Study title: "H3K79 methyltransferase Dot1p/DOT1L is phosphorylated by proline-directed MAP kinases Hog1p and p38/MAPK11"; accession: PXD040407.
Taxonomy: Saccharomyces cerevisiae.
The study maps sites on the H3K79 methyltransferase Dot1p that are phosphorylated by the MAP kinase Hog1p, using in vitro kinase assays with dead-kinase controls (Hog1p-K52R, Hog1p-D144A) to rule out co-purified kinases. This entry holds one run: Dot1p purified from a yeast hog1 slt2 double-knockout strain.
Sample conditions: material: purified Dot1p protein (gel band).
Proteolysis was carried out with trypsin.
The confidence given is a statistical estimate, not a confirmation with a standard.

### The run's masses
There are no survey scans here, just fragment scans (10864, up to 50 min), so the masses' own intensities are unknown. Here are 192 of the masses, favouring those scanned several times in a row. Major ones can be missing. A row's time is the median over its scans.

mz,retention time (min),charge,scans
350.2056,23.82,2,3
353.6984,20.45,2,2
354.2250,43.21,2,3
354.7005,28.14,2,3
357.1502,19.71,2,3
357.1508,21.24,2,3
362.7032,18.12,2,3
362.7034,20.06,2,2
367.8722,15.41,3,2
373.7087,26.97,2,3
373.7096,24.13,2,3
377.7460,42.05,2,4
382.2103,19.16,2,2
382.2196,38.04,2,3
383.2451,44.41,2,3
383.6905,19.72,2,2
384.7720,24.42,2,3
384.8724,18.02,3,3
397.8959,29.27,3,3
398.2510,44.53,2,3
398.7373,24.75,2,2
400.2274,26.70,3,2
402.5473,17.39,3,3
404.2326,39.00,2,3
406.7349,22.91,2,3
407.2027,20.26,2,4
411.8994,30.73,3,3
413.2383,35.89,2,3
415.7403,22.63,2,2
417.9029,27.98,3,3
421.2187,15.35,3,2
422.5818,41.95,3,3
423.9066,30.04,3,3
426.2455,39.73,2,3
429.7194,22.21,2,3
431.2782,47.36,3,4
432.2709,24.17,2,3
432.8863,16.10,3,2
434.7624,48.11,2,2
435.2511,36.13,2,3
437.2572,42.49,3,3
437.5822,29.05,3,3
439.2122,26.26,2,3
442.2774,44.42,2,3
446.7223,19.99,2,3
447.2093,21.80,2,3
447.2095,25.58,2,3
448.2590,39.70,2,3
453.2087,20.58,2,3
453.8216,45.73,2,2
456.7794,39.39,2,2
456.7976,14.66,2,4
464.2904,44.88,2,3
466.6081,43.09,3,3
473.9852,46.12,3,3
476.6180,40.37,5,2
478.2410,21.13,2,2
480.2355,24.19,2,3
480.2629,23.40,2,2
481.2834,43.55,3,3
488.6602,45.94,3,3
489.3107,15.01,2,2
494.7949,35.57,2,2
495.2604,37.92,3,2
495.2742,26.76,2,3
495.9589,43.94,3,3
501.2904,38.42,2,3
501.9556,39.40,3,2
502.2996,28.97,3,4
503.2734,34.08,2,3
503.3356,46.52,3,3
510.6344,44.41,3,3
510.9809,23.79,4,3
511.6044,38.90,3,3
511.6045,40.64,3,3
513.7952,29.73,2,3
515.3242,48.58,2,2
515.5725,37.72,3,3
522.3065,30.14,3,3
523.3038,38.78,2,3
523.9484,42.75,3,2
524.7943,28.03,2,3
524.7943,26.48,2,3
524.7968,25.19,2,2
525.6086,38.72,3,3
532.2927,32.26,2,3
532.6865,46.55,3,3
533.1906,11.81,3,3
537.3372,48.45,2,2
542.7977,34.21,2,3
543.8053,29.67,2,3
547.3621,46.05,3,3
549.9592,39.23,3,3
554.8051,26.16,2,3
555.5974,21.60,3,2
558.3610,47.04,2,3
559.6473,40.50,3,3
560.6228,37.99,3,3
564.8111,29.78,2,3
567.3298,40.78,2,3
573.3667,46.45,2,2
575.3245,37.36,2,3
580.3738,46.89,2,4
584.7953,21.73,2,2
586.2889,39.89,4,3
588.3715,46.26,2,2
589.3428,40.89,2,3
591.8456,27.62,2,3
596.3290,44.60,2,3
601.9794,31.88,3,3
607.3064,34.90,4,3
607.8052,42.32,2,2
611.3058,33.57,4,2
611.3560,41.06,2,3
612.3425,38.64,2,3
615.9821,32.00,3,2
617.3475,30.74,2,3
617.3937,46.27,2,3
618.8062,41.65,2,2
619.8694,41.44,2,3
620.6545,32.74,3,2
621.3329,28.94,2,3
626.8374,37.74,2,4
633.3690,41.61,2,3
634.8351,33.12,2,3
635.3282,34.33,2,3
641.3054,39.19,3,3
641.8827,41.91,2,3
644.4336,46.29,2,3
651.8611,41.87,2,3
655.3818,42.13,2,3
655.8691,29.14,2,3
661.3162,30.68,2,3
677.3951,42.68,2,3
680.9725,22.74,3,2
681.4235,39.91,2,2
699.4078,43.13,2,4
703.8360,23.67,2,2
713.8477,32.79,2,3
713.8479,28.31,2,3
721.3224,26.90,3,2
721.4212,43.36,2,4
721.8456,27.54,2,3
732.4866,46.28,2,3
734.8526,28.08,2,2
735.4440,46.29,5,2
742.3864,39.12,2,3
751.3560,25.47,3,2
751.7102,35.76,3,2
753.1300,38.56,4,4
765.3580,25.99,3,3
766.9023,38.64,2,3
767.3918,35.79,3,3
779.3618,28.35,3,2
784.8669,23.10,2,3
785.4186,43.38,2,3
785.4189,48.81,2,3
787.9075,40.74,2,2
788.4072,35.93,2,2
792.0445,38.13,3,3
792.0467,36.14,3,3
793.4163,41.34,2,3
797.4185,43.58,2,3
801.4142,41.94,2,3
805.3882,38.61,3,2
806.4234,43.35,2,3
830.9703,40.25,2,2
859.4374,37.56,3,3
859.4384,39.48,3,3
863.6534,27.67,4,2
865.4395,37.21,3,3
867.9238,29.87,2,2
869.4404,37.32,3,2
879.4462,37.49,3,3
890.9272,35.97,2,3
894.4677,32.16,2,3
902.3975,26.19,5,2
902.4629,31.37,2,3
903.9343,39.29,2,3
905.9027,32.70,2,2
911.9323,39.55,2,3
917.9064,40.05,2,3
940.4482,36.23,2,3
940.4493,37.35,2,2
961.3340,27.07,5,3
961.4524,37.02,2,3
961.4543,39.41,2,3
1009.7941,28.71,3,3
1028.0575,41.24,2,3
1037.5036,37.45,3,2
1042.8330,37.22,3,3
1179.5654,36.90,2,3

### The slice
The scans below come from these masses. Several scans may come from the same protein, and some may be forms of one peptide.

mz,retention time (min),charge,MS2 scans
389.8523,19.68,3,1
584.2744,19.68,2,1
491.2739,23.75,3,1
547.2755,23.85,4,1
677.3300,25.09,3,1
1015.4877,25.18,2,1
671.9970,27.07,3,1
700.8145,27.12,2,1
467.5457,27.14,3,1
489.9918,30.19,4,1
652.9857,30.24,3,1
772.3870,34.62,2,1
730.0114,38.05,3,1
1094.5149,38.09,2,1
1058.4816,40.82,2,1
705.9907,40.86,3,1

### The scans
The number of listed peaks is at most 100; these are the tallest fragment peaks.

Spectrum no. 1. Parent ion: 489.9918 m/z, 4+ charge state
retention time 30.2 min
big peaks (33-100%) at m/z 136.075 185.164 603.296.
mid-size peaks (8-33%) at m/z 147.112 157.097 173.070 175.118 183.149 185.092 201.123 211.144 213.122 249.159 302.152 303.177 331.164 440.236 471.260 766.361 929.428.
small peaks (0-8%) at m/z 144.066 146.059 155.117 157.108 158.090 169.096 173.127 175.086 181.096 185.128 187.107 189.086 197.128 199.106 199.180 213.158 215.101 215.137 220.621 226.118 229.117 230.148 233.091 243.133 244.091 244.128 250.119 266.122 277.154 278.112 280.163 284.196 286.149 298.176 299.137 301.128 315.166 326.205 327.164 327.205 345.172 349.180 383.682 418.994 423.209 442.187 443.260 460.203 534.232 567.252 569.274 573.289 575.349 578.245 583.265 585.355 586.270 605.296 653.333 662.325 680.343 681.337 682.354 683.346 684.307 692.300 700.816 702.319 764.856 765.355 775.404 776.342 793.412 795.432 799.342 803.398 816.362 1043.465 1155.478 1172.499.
Likeliest peptide: LVDTKDLENYYYHQR [99%]
From: GTPase-activating protein BEM2/IPL2 (BEM2, P39960)
Ions assigned: {"immonium Y": 136.075, "y4": 603.296, "a2": 185.164, "y5": 766.361, "y3": 440.236, "y1": 175.118, "y2": 303.177, "int. DL-CO": 201.123, "y6": 929.428, "y4(2+)": 302.152, "y3(2+)": 220.621, "y7": 1043.465, "int. DTKD": 460.203, "int. DL": 229.117, "y10(2+)": 700.816, "b2": 213.158, "y8": 1172.499, "int. NY-CO": 250.119, "int. YH": 301.128, "int. TK": 230.148, "y4-NH3": 586.270, "y2-NH3": 286.149, "y10-NH3(2+)": 692.300, "y3-NH3": 423.209, "int. LE-CO": 215.137, "int. VD": 215.101, "y8-NH3": 1155.478, "int. EN": 244.091, "y8-NH3(2+)": 578.245, "int. LE": 243.133, "int. VD-CO": 187.107, "y5(2+)": 383.682, "int. NY": 278.112, "y1-NH3": 158.090, "y11(2+)": 764.856, "int. HQ": 266.122, "int. KD": 244.128, "y1-H2O": 157.108}

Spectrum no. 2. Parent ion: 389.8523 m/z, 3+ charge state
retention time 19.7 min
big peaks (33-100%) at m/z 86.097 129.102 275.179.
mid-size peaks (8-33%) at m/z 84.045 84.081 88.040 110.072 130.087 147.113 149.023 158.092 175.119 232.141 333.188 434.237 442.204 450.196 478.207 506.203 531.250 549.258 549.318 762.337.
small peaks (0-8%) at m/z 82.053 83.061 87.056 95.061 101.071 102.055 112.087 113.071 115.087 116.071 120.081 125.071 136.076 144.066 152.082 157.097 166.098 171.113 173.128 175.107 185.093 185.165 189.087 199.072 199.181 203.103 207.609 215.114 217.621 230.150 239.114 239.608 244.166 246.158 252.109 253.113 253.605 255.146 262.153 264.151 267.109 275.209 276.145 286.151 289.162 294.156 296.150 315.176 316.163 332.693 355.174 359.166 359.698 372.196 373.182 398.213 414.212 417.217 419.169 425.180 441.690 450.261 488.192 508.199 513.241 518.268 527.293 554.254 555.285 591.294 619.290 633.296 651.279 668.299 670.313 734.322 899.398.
Likeliest peptide: M[+15.9949]RDSLDTTGR [99%]
From: GTPase-activating protein BEM2/IPL2 (BEM2, P39960)
Ions assigned: {"immonium L/I": 86.097, "b4": 506.203, "y1": 175.119, "y4": 434.237, "y3": 333.188, "y2": 232.141, "y5": 549.258, "y5-H2O": 531.250, "immonium D": 88.040, "b4-CH4SO": 442.204, "a4": 478.207, "y1-NH3": 158.092, "b3-CH4SO": 355.174, "b6-CH4SO": 670.313, "b4-H2O": 488.192, "y2-NH3": 215.114, "b3": 419.169, "immonium R-NH3": 112.087, "b5": 619.290, "b5-CH4SO": 555.285, "a5": 591.294, "y3-NH3": 316.163, "b6": 734.322, "int. RDS": 359.166, "y3-H2O": 315.176, "b4(2+)": 253.605, "y4(2+)": 217.621}
Likely interfering peptide: LGVHEDTQNR [z=3] - b2 171.113, y2 289.162, y3 417.217, y4 518.268, y5 633.296, y6 762.337, y7 899.398

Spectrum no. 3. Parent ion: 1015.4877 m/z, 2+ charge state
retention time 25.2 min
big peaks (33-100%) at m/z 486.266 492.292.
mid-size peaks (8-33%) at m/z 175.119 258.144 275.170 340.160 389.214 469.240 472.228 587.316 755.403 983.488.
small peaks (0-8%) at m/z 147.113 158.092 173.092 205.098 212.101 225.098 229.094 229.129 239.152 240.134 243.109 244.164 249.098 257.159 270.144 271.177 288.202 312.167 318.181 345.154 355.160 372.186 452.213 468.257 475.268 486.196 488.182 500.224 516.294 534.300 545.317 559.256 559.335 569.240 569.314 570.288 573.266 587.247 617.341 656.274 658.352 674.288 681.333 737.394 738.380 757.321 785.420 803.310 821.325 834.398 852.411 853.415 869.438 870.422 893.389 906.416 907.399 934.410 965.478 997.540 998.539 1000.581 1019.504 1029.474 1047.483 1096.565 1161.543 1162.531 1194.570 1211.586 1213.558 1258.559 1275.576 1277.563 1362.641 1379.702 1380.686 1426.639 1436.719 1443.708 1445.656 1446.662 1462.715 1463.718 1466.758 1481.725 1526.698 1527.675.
Likeliest peptide: FSQHSSM[+15.9949]LINNPATPNQK [99%]
From: GTPase-activating protein BEM2/IPL2 (BEM2, P39960)
Ions assigned: {"y4": 486.266, "y7": 755.403, "y4-NH3": 469.240, "y9": 983.488, "int. PNQ": 340.160, "y2-NH3": 258.144, "y5": 587.316, "a4": 472.228, "y2": 275.170, "y3": 389.214, "int. NP": 212.101, "b11": 1275.576, "b9": 1047.483, "y2-H2O": 257.159, "b11-CH4SO": 1211.586, "b4": 500.224, "b8": 934.410, "b7": 821.325, "b5": 587.247, "y10": 1096.565, "y8": 869.438, "y3-NH3": 372.186, "int. HS": 225.098, "y1": 147.113, "y9-H2O": 965.478, "y7-NH3": 738.380, "b6": 674.288, "y4-H2O": 468.257, "b6-H2O": 656.274, "int. NQ": 243.109, "b7-H2O": 803.310, "b14-NH3": 1527.675, "b11-NH3": 1258.559, "a8": 906.416, "y7-H2O": 737.394, "y5-NH3": 570.288, "int. PAT": 270.144, "y14-CH4SO": 1466.758, "b9-H2O": 1029.474, "b7-CH4SO": 757.321, "y5-H2O": 569.314, "y13": 1443.708, "y6": 658.352, "b14-H2O": 1526.698, "y15(2+)": 834.398, "b10": 1161.543, "b5-H2O": 569.240, "y8-NH3": 852.411, "b13-NH3": 1426.639, "b3-H2O": 345.154, "int. AT": 173.092, "int. NN": 229.094}

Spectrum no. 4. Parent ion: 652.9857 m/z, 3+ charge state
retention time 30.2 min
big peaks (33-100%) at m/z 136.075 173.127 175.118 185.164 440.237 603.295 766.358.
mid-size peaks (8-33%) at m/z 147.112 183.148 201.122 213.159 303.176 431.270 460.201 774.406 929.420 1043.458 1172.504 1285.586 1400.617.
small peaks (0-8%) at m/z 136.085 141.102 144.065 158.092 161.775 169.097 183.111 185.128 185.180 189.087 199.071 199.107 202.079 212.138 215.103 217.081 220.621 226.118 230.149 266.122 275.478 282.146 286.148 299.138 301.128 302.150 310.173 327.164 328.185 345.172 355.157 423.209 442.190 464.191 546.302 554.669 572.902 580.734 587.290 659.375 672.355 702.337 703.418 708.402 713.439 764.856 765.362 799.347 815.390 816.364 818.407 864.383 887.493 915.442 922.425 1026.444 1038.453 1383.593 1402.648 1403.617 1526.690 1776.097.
The same neutral mass as scan 1, at another charge and at about the same time. The peaks in common include that scan's y3(2+), y4, y4(2+), y5, y6, y7, y8 and y11(2+).
Likeliest peptide: LVDTKDLENYYYHQR [99%]
From: GTPase-activating protein BEM2/IPL2 (BEM2, P39960)
Ions assigned: {"immonium Y": 136.075, "a2": 185.164, "y4": 603.295, "y5": 766.358, "y3": 440.237, "y1": 175.118, "y7": 1043.458, "y2": 303.176, "y6": 929.420, "y10": 1400.617, "y8": 1172.504, "b2": 213.159, "y9": 1285.586, "int. DTKD": 460.201, "int. TK": 230.149, "b3": 328.185, "int. DTK-H2O": 327.164, "y3(2+)": 220.621, "int. DTK": 345.172, "b10-H2O(2+)": 587.290, "y2-NH3": 286.148, "y13-NH3(2+)": 864.383, "y14(2+)": 922.425, "y11(2+) iso1": 765.362, "y4(2+)": 302.150, "int. DT": 217.081, "y11(2+)": 764.856, "y10-NH3": 1383.593, "y7-NH3": 1026.444, "b6": 672.355, "y12(2+)": 815.390, "int. YH": 301.128, "int. DT-CO": 189.087, "y3-NH3": 423.209, "int. YYH": 464.191, "y1-NH3": 158.092, "int. DT-H2O": 199.071, "b3-H2O": 310.173, "int. VD": 215.103, "int. TK-H2O": 212.138, "int. HQ": 266.122}

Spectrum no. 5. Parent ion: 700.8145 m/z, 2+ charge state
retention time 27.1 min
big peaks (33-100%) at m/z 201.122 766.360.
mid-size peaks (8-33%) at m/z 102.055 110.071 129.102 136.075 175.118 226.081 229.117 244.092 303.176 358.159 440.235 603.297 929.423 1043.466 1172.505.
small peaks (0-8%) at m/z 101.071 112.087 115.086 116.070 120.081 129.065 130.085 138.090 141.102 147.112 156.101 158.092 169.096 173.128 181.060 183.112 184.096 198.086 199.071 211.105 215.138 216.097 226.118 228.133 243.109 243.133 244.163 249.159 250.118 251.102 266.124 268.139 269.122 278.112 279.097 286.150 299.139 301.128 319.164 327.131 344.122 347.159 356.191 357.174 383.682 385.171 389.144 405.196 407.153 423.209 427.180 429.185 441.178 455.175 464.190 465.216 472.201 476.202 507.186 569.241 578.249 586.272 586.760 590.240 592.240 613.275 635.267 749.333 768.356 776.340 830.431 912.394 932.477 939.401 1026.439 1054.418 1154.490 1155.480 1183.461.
Relative to scan 4, this peptide measures about 556.32 Da lighter. Recurring here: scan 4's y1, y2, y3, y4, y5, y6, y7 and y8.
Likeliest peptide: DLENYYYHQR [99%]
From: GTPase-activating protein BEM2/IPL2 (BEM2, P39960)
Ions assigned: {"a2": 201.122, "y5": 766.360, "y4": 603.297, "b2": 229.117, "immonium Y": 136.075, "y1": 175.118, "y3": 440.235, "y7": 1043.466, "y6": 929.423, "y2": 303.176, "immonium H": 110.071, "y8": 1172.505, "immonium E": 102.055, "int. EN": 244.092, "b3": 358.159, "int. EN-H2O": 226.081, "int. NY-CO": 250.118, "y3-NH3": 423.209, "y8-NH3": 1155.480, "y2-NH3": 286.150, "y7-NH3": 1026.439, "y4-NH3": 586.272, "y5-NH3": 749.333, "b5": 635.267, "int. NY": 278.112, "int. HQ": 266.124, "int. YH": 301.128, "immonium Q": 101.071, "int. YY-CO": 299.139, "b4": 472.201, "y6(2+)": 465.216, "int. ENY-H2O": 389.144, "immonium R-NH3": 112.087, "int. ENY": 407.153, "y1-NH3": 158.092, "y8-H2O": 1154.490, "int. EN-CO": 216.097, "b4-NH3": 455.175, "y6-NH3": 912.394, "int. LEN": 357.174, "int. YHQ": 429.185, "int. LE": 243.133, "int. LE-CO": 215.138, "y8(2+)": 586.760, "y8-NH3(2+)": 578.249, "int. NYY": 441.178, "b2-H2O": 211.105, "int. YY": 327.131, "int. YYH": 464.190, "y5(2+)": 383.682}

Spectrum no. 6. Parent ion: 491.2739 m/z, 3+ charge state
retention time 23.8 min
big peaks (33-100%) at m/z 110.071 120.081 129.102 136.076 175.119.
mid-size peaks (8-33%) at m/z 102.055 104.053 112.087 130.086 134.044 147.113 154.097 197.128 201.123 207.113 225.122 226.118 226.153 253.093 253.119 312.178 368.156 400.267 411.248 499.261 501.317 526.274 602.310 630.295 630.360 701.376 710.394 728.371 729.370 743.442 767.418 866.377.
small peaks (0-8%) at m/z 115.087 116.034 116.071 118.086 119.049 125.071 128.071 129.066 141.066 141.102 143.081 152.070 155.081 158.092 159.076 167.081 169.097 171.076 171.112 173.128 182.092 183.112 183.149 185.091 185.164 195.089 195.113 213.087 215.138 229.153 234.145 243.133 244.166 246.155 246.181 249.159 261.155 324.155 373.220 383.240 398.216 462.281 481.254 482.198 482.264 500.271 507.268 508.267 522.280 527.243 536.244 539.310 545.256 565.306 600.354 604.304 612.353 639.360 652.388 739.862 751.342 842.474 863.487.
Likeliest peptide: SRPASMVIETPKR [99%]
From: GTPase-activating protein BEM2/IPL2 (BEM2, P39960)
Ions assigned: {"y1": 175.119, "b7": 729.370, "immonium E": 102.055, "b6": 630.295, "y4": 501.317, "y6": 743.442, "y5": 630.360, "a7": 701.376, "y3": 400.267, "b5": 499.261, "a6": 602.310, "immonium M": 104.053, "immonium R-NH3": 112.087, "y1-NH3": 158.092, "b5-H2O": 481.254, "y5-H2O": 612.353, "y3-NH3": 383.240, "y9-NH3(2+)": 522.280}

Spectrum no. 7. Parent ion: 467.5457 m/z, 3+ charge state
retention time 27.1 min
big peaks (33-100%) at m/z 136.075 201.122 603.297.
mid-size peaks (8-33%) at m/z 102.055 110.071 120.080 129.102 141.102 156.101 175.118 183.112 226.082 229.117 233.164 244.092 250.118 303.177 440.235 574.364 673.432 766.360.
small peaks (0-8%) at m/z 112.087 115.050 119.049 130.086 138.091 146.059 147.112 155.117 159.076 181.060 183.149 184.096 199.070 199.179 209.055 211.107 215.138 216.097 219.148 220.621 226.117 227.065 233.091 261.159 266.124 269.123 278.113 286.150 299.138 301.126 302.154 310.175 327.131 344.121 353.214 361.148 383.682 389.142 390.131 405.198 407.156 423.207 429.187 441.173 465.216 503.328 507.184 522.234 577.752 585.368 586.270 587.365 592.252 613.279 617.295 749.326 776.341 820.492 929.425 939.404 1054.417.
The same neutral mass as scan 5, in a different charge state and at about the same time. Shared peaks include that scan's y1, y2, y3, y4, y5, y5(2+), y6 and y6(2+).
Likeliest peptide: DLENYYYHQR [99%]
From: GTPase-activating protein BEM2/IPL2 (BEM2, P39960)
Ions assigned: {"a2": 201.122, "immonium Y": 136.075, "y4": 603.297, "y3": 440.235, "y5": 766.360, "y1": 175.118, "immonium H": 110.071, "y2": 303.177, "int. EN": 244.092, "immonium E": 102.055, "int. NY-CO": 250.118, "int. EN-H2O": 226.082, "b2": 229.117, "int. YY-CO": 299.138, "y6": 929.425, "int. ENY-H2O": 389.142, "y4(2+)": 302.154, "y3(2+)": 220.621, "y2-NH3": 286.150, "y5(2+)": 383.682, "y3-NH3": 423.207, "y6(2+)": 465.216, "int. YH": 301.126, "y8-H2O(2+)": 577.752, "y5-NH3": 749.326, "y4-NH3": 586.270, "int. YY": 327.131, "immonium R-NH3": 112.087, "int. HQ": 266.124, "y7(2+)": 522.234, "b2-H2O": 211.107, "int. NYY": 441.173, "int. NY": 278.113, "int. ENY": 407.156, "int. YHQ": 429.187, "int. YYHQ": 592.252, "int. EN-CO": 216.097}

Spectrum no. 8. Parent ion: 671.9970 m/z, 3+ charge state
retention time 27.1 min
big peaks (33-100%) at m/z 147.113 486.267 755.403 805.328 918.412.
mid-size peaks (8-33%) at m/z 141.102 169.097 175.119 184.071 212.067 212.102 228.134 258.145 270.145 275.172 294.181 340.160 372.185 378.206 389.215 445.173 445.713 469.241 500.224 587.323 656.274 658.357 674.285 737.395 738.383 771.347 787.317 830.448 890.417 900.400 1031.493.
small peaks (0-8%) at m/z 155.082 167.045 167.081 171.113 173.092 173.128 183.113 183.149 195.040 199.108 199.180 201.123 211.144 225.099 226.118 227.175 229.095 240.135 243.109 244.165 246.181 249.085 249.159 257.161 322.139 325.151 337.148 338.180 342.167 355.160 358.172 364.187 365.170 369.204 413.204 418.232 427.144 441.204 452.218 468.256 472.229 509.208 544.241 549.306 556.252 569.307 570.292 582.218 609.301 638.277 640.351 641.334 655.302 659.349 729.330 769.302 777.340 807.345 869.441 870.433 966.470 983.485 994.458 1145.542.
Relative to scan 3, this peptide measures about 15.99 Da lighter. Shared peaks include scan 3's y2, y3, y4, y5, y6, y7, y8 and y9. Shifted by that mass: that scan's b7 to 805.328, b8 to 918.412, b9 to 1031.493, b10 to 1145.542.
Likeliest peptide: FSQHSSMLINNPATPNQK [99%]
From: GTPase-activating protein BEM2/IPL2 (BEM2, P39960)
Ions assigned: {"y4": 486.267, "y7": 755.403, "b8": 918.412, "b7": 805.328, "y1": 147.113, "y5": 587.323, "b7-H2O": 787.317, "y4-NH3": 469.241, "int. PNQ": 340.160, "y7(2+)": 378.206, "y6": 658.357, "y2-NH3": 258.145, "int. NP": 212.102, "b9": 1031.493, "b6-H2O": 656.274, "y2": 275.172, "int. PA": 169.097, "b8-H2O": 900.400, "b6": 674.285, "a8": 890.417, "y7-H2O": 737.395, "int. PAT": 270.145, "y3": 389.215, "b4": 500.224, "int. PA-CO": 141.102, "y3-NH3": 372.185, "int. IN": 228.134, "y7-NH3": 738.383, "y9": 983.485, "b10": 1145.542, "int. NN": 229.095, "y2-H2O": 257.161, "y7-H2O(2+)": 369.204, "int. HS": 225.099, "a4": 472.229, "y6-H2O": 640.351, "int. LI-CO": 199.180, "y8": 869.441, "int. TP-CO": 171.113, "int. AT-H2O": 155.082, "y4-H2O": 468.256, "int. PATPNQ": 609.301, "y5-H2O": 569.307, "y9-NH3": 966.470, "y5-NH3": 570.292, "y6-NH3": 641.334, "int. LI": 227.175, "int. NQ": 243.109, "int. AT": 173.092, "int. TP": 199.108}

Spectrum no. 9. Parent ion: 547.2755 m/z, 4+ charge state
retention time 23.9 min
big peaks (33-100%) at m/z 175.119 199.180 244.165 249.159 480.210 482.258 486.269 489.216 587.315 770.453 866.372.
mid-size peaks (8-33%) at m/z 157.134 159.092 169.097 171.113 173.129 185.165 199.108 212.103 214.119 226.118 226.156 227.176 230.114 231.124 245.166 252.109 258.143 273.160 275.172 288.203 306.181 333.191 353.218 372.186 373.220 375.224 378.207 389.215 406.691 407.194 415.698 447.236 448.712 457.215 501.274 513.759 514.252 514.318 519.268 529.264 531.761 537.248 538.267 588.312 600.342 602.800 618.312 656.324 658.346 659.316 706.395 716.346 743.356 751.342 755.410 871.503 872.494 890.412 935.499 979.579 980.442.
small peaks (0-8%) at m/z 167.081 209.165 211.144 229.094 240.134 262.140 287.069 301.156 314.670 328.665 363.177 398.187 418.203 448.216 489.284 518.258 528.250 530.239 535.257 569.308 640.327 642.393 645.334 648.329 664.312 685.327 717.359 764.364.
Relative to scan 3, the neutral mass is about 156.11 Da heavier. Recurring here: that scan's y2, y3, y4, y5, y6 and y7. Moved by the same mass: that scan's b4 to 656.324 (b5 here), b5 to 743.356 (b6 here).
Likeliest peptide: RFSQHSSM[+15.9949]LINNPATPNQK [99%]
From: GTPase-activating protein BEM2/IPL2 (BEM2, P39960)
Ions assigned: {"b8(2+)": 489.216, "y4": 486.269, "b8-H2O(2+)": 480.210, "y5": 587.315, "b11(2+)": 659.316, "y7": 755.410, "b7(2+)": 415.698, "b4": 519.268, "b7-H2O(2+) iso1": 407.194, "y2-NH3": 258.143, "b7-H2O(2+)": 406.691, "b6(2+)": 372.186, "b5": 656.324, "y6": 658.346, "b12(2+)": 716.346, "y7(2+)": 378.207, "y3": 389.215, "y2": 275.172, "b6": 743.356, "b9-NH3(2+)": 537.248, "b6-H2O(2+)": 363.177, "b5(2+)": 328.665, "y5-H2O": 569.308}

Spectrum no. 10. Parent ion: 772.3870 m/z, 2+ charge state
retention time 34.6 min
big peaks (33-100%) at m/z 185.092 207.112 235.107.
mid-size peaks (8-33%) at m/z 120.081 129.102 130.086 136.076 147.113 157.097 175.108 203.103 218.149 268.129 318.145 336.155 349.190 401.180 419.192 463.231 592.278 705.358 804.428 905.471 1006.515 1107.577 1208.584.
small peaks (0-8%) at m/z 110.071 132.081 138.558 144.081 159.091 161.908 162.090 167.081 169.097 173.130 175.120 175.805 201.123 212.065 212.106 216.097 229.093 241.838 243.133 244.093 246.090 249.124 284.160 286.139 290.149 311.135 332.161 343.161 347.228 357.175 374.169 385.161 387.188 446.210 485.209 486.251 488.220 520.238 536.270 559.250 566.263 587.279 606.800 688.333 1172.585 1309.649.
Likeliest peptide: SFTTTTTVLENMAK [99%]
From: GTPase-activating protein BEM2/IPL2 (BEM2, P39960)
Ions assigned: {"a2": 207.112, "b2": 235.107, "int. TT-H2O": 185.092, "immonium F": 120.081, "y6": 705.358, "y4": 463.231, "y8": 905.471, "y7": 804.428, "y9": 1006.515, "y1": 147.113, "y5": 592.278, "b3-H2O": 318.145, "int. TT": 203.103, "y1-H2O": 129.102, "y1-NH3": 130.086, "y10": 1107.577, "y2": 218.149, "b3": 336.155, "int. TT-CO": 175.108, "b4-H2O": 419.192, "y3": 349.190, "int. LEN": 357.175, "int. NM": 246.090, "y4-NH3": 446.210, "y12": 1309.649, "y2-NH3": 201.123, "int. FT": 249.124, "b5-H2O": 520.238, "int. LE": 243.133, "int. EN": 244.093, "int. LENM": 488.220, "int. EN-CO": 216.097, "y3-NH3": 332.161, "y6-NH3": 688.333}

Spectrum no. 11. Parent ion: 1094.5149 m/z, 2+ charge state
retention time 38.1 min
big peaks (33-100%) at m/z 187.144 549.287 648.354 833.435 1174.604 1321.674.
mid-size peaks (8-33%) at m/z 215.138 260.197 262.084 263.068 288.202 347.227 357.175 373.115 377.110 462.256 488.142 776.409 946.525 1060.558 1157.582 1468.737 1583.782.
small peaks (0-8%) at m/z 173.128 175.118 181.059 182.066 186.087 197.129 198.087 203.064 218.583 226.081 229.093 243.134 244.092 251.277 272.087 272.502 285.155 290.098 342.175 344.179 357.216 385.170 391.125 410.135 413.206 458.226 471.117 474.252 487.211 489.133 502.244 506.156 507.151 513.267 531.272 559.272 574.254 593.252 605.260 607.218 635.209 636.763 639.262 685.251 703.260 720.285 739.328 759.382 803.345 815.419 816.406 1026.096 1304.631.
Likeliest peptide: TLENM[+15.9949]DFFNNIGQVSDSLK [99%]
From: GTPase-activating protein BEM2/IPL2 (BEM2, P39960)
Ions assigned: {"y8": 833.435, "y5": 549.287, "a2": 187.144, "y12": 1321.674, "y11": 1174.604, "y6": 648.354, "y3": 347.227, "b2": 215.138, "y9": 946.525, "y10": 1060.558, "y4": 462.256, "int. NM[+15.9949]D": 377.110, "int. ENM[+15.9949]-H2O": 373.115, "int. NM[+15.9949]": 262.084, "y7": 776.409, "y11-NH3": 1157.582, "int. M[+15.9949]D": 263.068, "y2": 260.197, "y13": 1468.737, "int. LEN": 357.175, "y14": 1583.782, "int. EN": 244.092, "int. SDS": 290.098, "int. SDS-H2O": 272.087, "y7-NH3": 759.382, "b5": 605.260, "b6-NH3": 703.260, "y8-NH3": 816.406, "y12-NH3": 1304.631, "y8-H2O": 815.419, "y5-H2O": 531.272, "int. NIG": 285.155, "int. ENM[+15.9949]D": 506.156, "b6": 720.285, "b4": 458.226, "int. GQ": 186.087, "int. NN": 229.093, "int. M[+15.9949]DF": 410.135, "b3": 344.179, "int. NNI": 342.175, "int. ENM[+15.9949]": 391.125, "int. SD": 203.064, "int. LE": 243.134, "int. EN-H2O": 226.081, "b2-H2O": 197.129}

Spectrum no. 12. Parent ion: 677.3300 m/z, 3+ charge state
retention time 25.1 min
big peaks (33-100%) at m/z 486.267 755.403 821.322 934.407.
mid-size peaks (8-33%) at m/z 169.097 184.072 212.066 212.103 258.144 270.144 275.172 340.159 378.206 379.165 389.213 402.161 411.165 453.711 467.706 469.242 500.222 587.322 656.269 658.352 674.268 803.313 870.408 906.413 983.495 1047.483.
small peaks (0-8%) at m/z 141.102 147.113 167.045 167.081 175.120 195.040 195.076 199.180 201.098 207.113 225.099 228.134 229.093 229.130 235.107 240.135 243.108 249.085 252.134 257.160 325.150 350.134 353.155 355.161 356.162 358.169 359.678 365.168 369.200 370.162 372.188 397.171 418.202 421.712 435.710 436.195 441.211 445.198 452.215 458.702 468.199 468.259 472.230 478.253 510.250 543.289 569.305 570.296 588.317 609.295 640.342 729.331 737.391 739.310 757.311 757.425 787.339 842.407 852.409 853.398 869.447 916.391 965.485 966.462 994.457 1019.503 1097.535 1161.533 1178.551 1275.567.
Same neutral mass as scan 3, in a different charge state and at about the same time. The peaks in common include scan 3's y1, y2, y3, y4, y6, y7, y8 and y9.
Likeliest peptide: FSQHSSM[+15.9949]LINNPATPNQK [99%]
From: GTPase-activating protein BEM2/IPL2 (BEM2, P39960)
Ions assigned: {"y4": 486.267, "y7": 755.403, "b8": 934.407, "b7": 821.322, "b7(2+)": 411.165, "y9": 983.495, "int. PNQ": 340.159, "y4-NH3": 469.242, "y7(2+)": 378.206, "b7-H2O": 803.313, "y6": 658.352, "a8": 906.413, "int. NP": 212.103, "b8-CH4SO": 870.408, "y3": 389.213, "int. PA": 169.097, "b4": 500.222, "y2-NH3": 258.144, "b7-H2O(2+)": 402.161, "y2": 275.172, "b9": 1047.483, "int. PAT": 270.144, "b8(2+)": 467.706, "int. NN": 229.093, "a4": 472.230, "int. PA-CO": 141.102, "y7-H2O": 737.391, "y5-H2O": 569.305, "y8": 869.447, "y9-NH3": 966.462, "y7-H2O(2+)": 369.200, "y4-H2O": 468.259, "y2-H2O": 257.160, "b8-H2O": 916.391, "b10": 1161.533, "y1": 147.113, "a2": 207.113, "y3-NH3": 372.188, "int. IN": 228.134, "y6-H2O": 640.342, "int. TPNQ": 441.211, "b11": 1275.567, "b10-CH4SO": 1097.535, "b2": 235.107, "y8-NH3": 852.409, "int. NN-CO": 201.098, "int. PATPNQ": 609.295, "a9": 1019.503, "int. NQ": 243.108, "int. PAT-H2O": 252.134, "int. HS": 225.099, "y9-H2O": 965.485, "int. SQH": 353.155, "b8-H2O(2+)": 458.702}

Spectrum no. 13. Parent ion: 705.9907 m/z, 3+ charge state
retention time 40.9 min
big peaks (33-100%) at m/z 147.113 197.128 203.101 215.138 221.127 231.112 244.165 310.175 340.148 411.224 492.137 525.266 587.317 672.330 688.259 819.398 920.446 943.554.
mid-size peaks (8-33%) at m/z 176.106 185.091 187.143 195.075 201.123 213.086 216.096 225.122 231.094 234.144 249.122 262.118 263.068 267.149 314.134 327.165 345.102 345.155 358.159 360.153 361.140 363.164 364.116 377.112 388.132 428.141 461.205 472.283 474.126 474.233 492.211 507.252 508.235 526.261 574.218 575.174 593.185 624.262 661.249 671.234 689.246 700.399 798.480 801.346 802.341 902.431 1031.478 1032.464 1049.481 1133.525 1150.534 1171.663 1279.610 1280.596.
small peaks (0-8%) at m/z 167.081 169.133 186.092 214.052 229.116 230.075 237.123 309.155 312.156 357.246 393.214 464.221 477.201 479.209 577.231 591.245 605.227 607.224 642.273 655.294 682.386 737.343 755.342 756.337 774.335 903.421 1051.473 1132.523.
Likeliest peptide: LTM[+15.9949]DNDIFTETFFNTYK [99%]
From: GTPase-activating protein BEM2/IPL2 (BEM2, P39960)
Ions assigned: {"y5": 672.330, "y7": 920.446, "b2": 215.138, "y6": 819.398, "int. M[+15.9949]DND": 492.137, "y4": 525.266, "int. FT-CO": 221.127, "y1": 147.113, "b2-H2O": 197.128, "y2": 310.175, "y3": 411.224, "int. FT-H2O": 231.112, "b6-H2O": 688.259, "y8": 1049.481, "b6-NH3": 689.246, "y9": 1150.534, "int. DND": 345.102, "int. FN": 262.118, "b7-H2O": 801.346, "int. FT": 249.122, "int. M[+15.9949]D": 263.068, "y4-NH3": 508.235, "a2": 187.143, "y10-H2O": 1279.610, "int. FNT": 363.164, "int. FNT-H2O": 345.155, "int. NT": 216.096, "y8-NH3": 1032.464, "int. DI-CO": 201.123, "y10-NH3": 1280.596, "y4-H2O": 507.252, "b5-NH3": 574.218, "y9-NH3": 1133.525, "int. M[+15.9949]DN": 377.112, "y7-H2O": 902.431, "int. TM[+15.9949]D": 364.116, "y8-H2O": 1031.478, "y7-NH3": 903.421, "y9-H2O": 1132.523, "int. DN": 230.075, "b4": 477.201, "b6-CH4SO": 642.273, "int. FTET": 479.209, "int. DI": 229.116, "y3-H2O": 393.214, "b5": 591.245}

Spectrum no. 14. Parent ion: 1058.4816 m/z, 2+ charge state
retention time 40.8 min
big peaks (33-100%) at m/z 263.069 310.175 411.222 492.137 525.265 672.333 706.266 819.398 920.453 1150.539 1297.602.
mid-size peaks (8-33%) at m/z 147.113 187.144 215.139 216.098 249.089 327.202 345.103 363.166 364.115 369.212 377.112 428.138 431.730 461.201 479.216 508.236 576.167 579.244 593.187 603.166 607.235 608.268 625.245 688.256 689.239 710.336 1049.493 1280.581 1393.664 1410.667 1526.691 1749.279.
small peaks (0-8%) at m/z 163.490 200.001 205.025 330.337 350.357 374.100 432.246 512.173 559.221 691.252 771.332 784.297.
The same neutral mass as scan 13, in a different charge state and at about the same time. Recurring here: that scan's y2, y3, y4, y5, y6, y7, y8 and y9.
Likeliest peptide: LTM[+15.9949]DNDIFTETFFNTYK [99%]
From: GTPase-activating protein BEM2/IPL2 (BEM2, P39960)
Ions assigned: {"y10": 1297.602, "y4": 525.265, "y9": 1150.539, "y7": 920.453, "y3": 411.222, "y2": 310.175, "y5": 672.333, "y6": 819.398, "int. M[+15.9949]DND": 492.137, "int. M[+15.9949]D": 263.069, "b6": 706.266, "y8": 1049.493, "b6-NH3": 689.239, "int. TM[+15.9949]D": 364.115, "b6-H2O": 688.256, "int. TM[+15.9949]": 249.089, "a2": 187.144, "y1": 147.113, "y11-NH3": 1393.664, "y11": 1410.667, "int. DND": 345.103, "y10-NH3": 1280.581, "int. FNT": 363.166, "int. NT": 216.098, "int. M[+15.9949]DN": 377.112, "b2": 215.139, "y4-NH3": 508.236}

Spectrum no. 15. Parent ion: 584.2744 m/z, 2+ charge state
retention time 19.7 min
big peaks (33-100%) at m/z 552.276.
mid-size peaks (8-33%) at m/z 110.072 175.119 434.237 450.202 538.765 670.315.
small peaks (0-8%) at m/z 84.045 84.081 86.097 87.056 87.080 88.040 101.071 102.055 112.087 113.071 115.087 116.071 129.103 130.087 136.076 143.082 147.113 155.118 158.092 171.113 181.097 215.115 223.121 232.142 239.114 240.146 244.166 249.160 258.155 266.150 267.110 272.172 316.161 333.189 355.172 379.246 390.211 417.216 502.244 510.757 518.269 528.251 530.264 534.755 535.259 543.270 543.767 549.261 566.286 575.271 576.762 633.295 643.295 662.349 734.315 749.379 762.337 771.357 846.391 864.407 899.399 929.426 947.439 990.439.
The same neutral mass as scan 2, at another charge and at about the same time. Recurring here: scan 2's b6, y1, y2, y3, y4 and y5.
Likeliest peptide: M[+15.9949]RDSLDTTGR [99%]
From: GTPase-activating protein BEM2/IPL2 (BEM2, P39960)
Ions assigned: {"precursor-CH4SO(2+)": 552.276, "y4": 434.237, "b6-CH4SO": 670.315, "y1": 175.119, "y8": 864.407, "immonium L/I": 86.097, "y1-NH3": 158.092, "y7": 749.379, "immonium R-NH3": 112.087, "y5": 549.261, "b6": 734.315, "y2-NH3": 215.115, "y9(2+)": 510.757, "precursor-H2O(2+)": 575.271, "b3-CH4SO": 355.172, "y2": 232.142, "b2-CH4SO": 240.146, "y6": 662.349, "y3-NH3": 316.161, "y3": 333.189, "y9-NH3(2+)": 502.244, "y8-H2O": 846.391, "immonium D": 88.040}
Likely interfering peptide: LGVHEDTQNR [z=2] - b2 171.113, y4 518.269, y5 633.295, y6 762.337, y7 899.399

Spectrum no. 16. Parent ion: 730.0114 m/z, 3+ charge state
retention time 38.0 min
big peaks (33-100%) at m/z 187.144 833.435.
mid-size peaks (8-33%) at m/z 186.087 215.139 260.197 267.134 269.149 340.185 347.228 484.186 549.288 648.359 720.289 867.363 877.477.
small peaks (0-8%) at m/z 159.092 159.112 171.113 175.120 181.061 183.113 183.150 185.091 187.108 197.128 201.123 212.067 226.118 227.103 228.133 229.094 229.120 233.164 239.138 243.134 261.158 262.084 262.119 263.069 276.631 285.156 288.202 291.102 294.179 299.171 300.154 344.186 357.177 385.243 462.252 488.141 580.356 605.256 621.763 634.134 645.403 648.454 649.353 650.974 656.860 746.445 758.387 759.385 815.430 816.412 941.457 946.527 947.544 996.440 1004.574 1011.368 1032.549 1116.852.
Same neutral mass as scan 11, in a different charge state and at about the same time. The peaks in common include scan 11's b6, y2, y3, y4, y5, y6, y8 and y9.
Likeliest peptide: TLENM[+15.9949]DFFNNIGQVSDSLK [99%]
From: GTPase-activating protein BEM2/IPL2 (BEM2, P39960)
Ions assigned: {"y8": 833.435, "a2": 187.144, "y5": 549.288, "y6": 648.359, "b2": 215.139, "y3": 347.228, "int. GQ": 186.087, "y2": 260.197, "b6": 720.289, "b7": 867.363, "y7-NH3": 759.385, "int. FN": 262.119, "y9": 946.527, "int. SL-H2O": 183.113, "int. NN": 229.094, "y8-NH3": 816.412, "b5": 605.256, "int. IG": 171.113, "y4": 462.252, "int. NM[+15.9949]": 262.084, "int. LE": 243.134, "y8-H2O": 815.430, "int. NIG": 285.156, "int. NI": 228.133, "int. M[+15.9949]D": 263.069, "int. LEN": 357.177, "b2-H2O": 197.128, "int. SL": 201.123, "int. IGQ": 299.171, "b3": 344.186, "int. VS": 187.108, "int. VS-CO": 159.112}

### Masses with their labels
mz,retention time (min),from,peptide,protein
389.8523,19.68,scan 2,M[+15.9949]RDSLDTTGR,BEM2
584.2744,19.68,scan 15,M[+15.9949]RDSLDTTGR,BEM2
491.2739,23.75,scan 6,SRPASMVIETPKR,BEM2
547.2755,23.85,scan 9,RFSQHSSM[+15.9949]LINNPATPNQK,BEM2
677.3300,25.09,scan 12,FSQHSSM[+15.9949]LINNPATPNQK,BEM2
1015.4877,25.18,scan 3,FSQHSSM[+15.9949]LINNPATPNQK,BEM2
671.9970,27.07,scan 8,FSQHSSMLINNPATPNQK,BEM2
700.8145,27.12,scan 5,DLENYYYHQR,BEM2
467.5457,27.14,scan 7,DLENYYYHQR,BEM2
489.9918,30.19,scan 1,LVDTKDLENYYYHQR,BEM2
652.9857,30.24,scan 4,LVDTKDLENYYYHQR,BEM2
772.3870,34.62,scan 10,SFTTTTTVLENMAK,BEM2
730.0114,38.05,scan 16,TLENM[+15.9949]DFFNNIGQVSDSLK,BEM2
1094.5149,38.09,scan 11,TLENM[+15.9949]DFFNNIGQVSDSLK,BEM2
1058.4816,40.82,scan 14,LTM[+15.9949]DNDIFTETFFNTYK,BEM2
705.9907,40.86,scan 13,LTM[+15.9949]DNDIFTETFFNTYK,BEM2

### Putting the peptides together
- Scans 1, 2, 3, 4, 5, 6, 7, 8, 9, 10, 11, 12, 13, 14, 15 and 16: 9 peptides of GTPase-activating protein BEM2/IPL2 (BEM2, P39960). These scans cover residues 1012-1052, 1056-1074, 1104-1118 and 1142-1172 of its 2167 residues.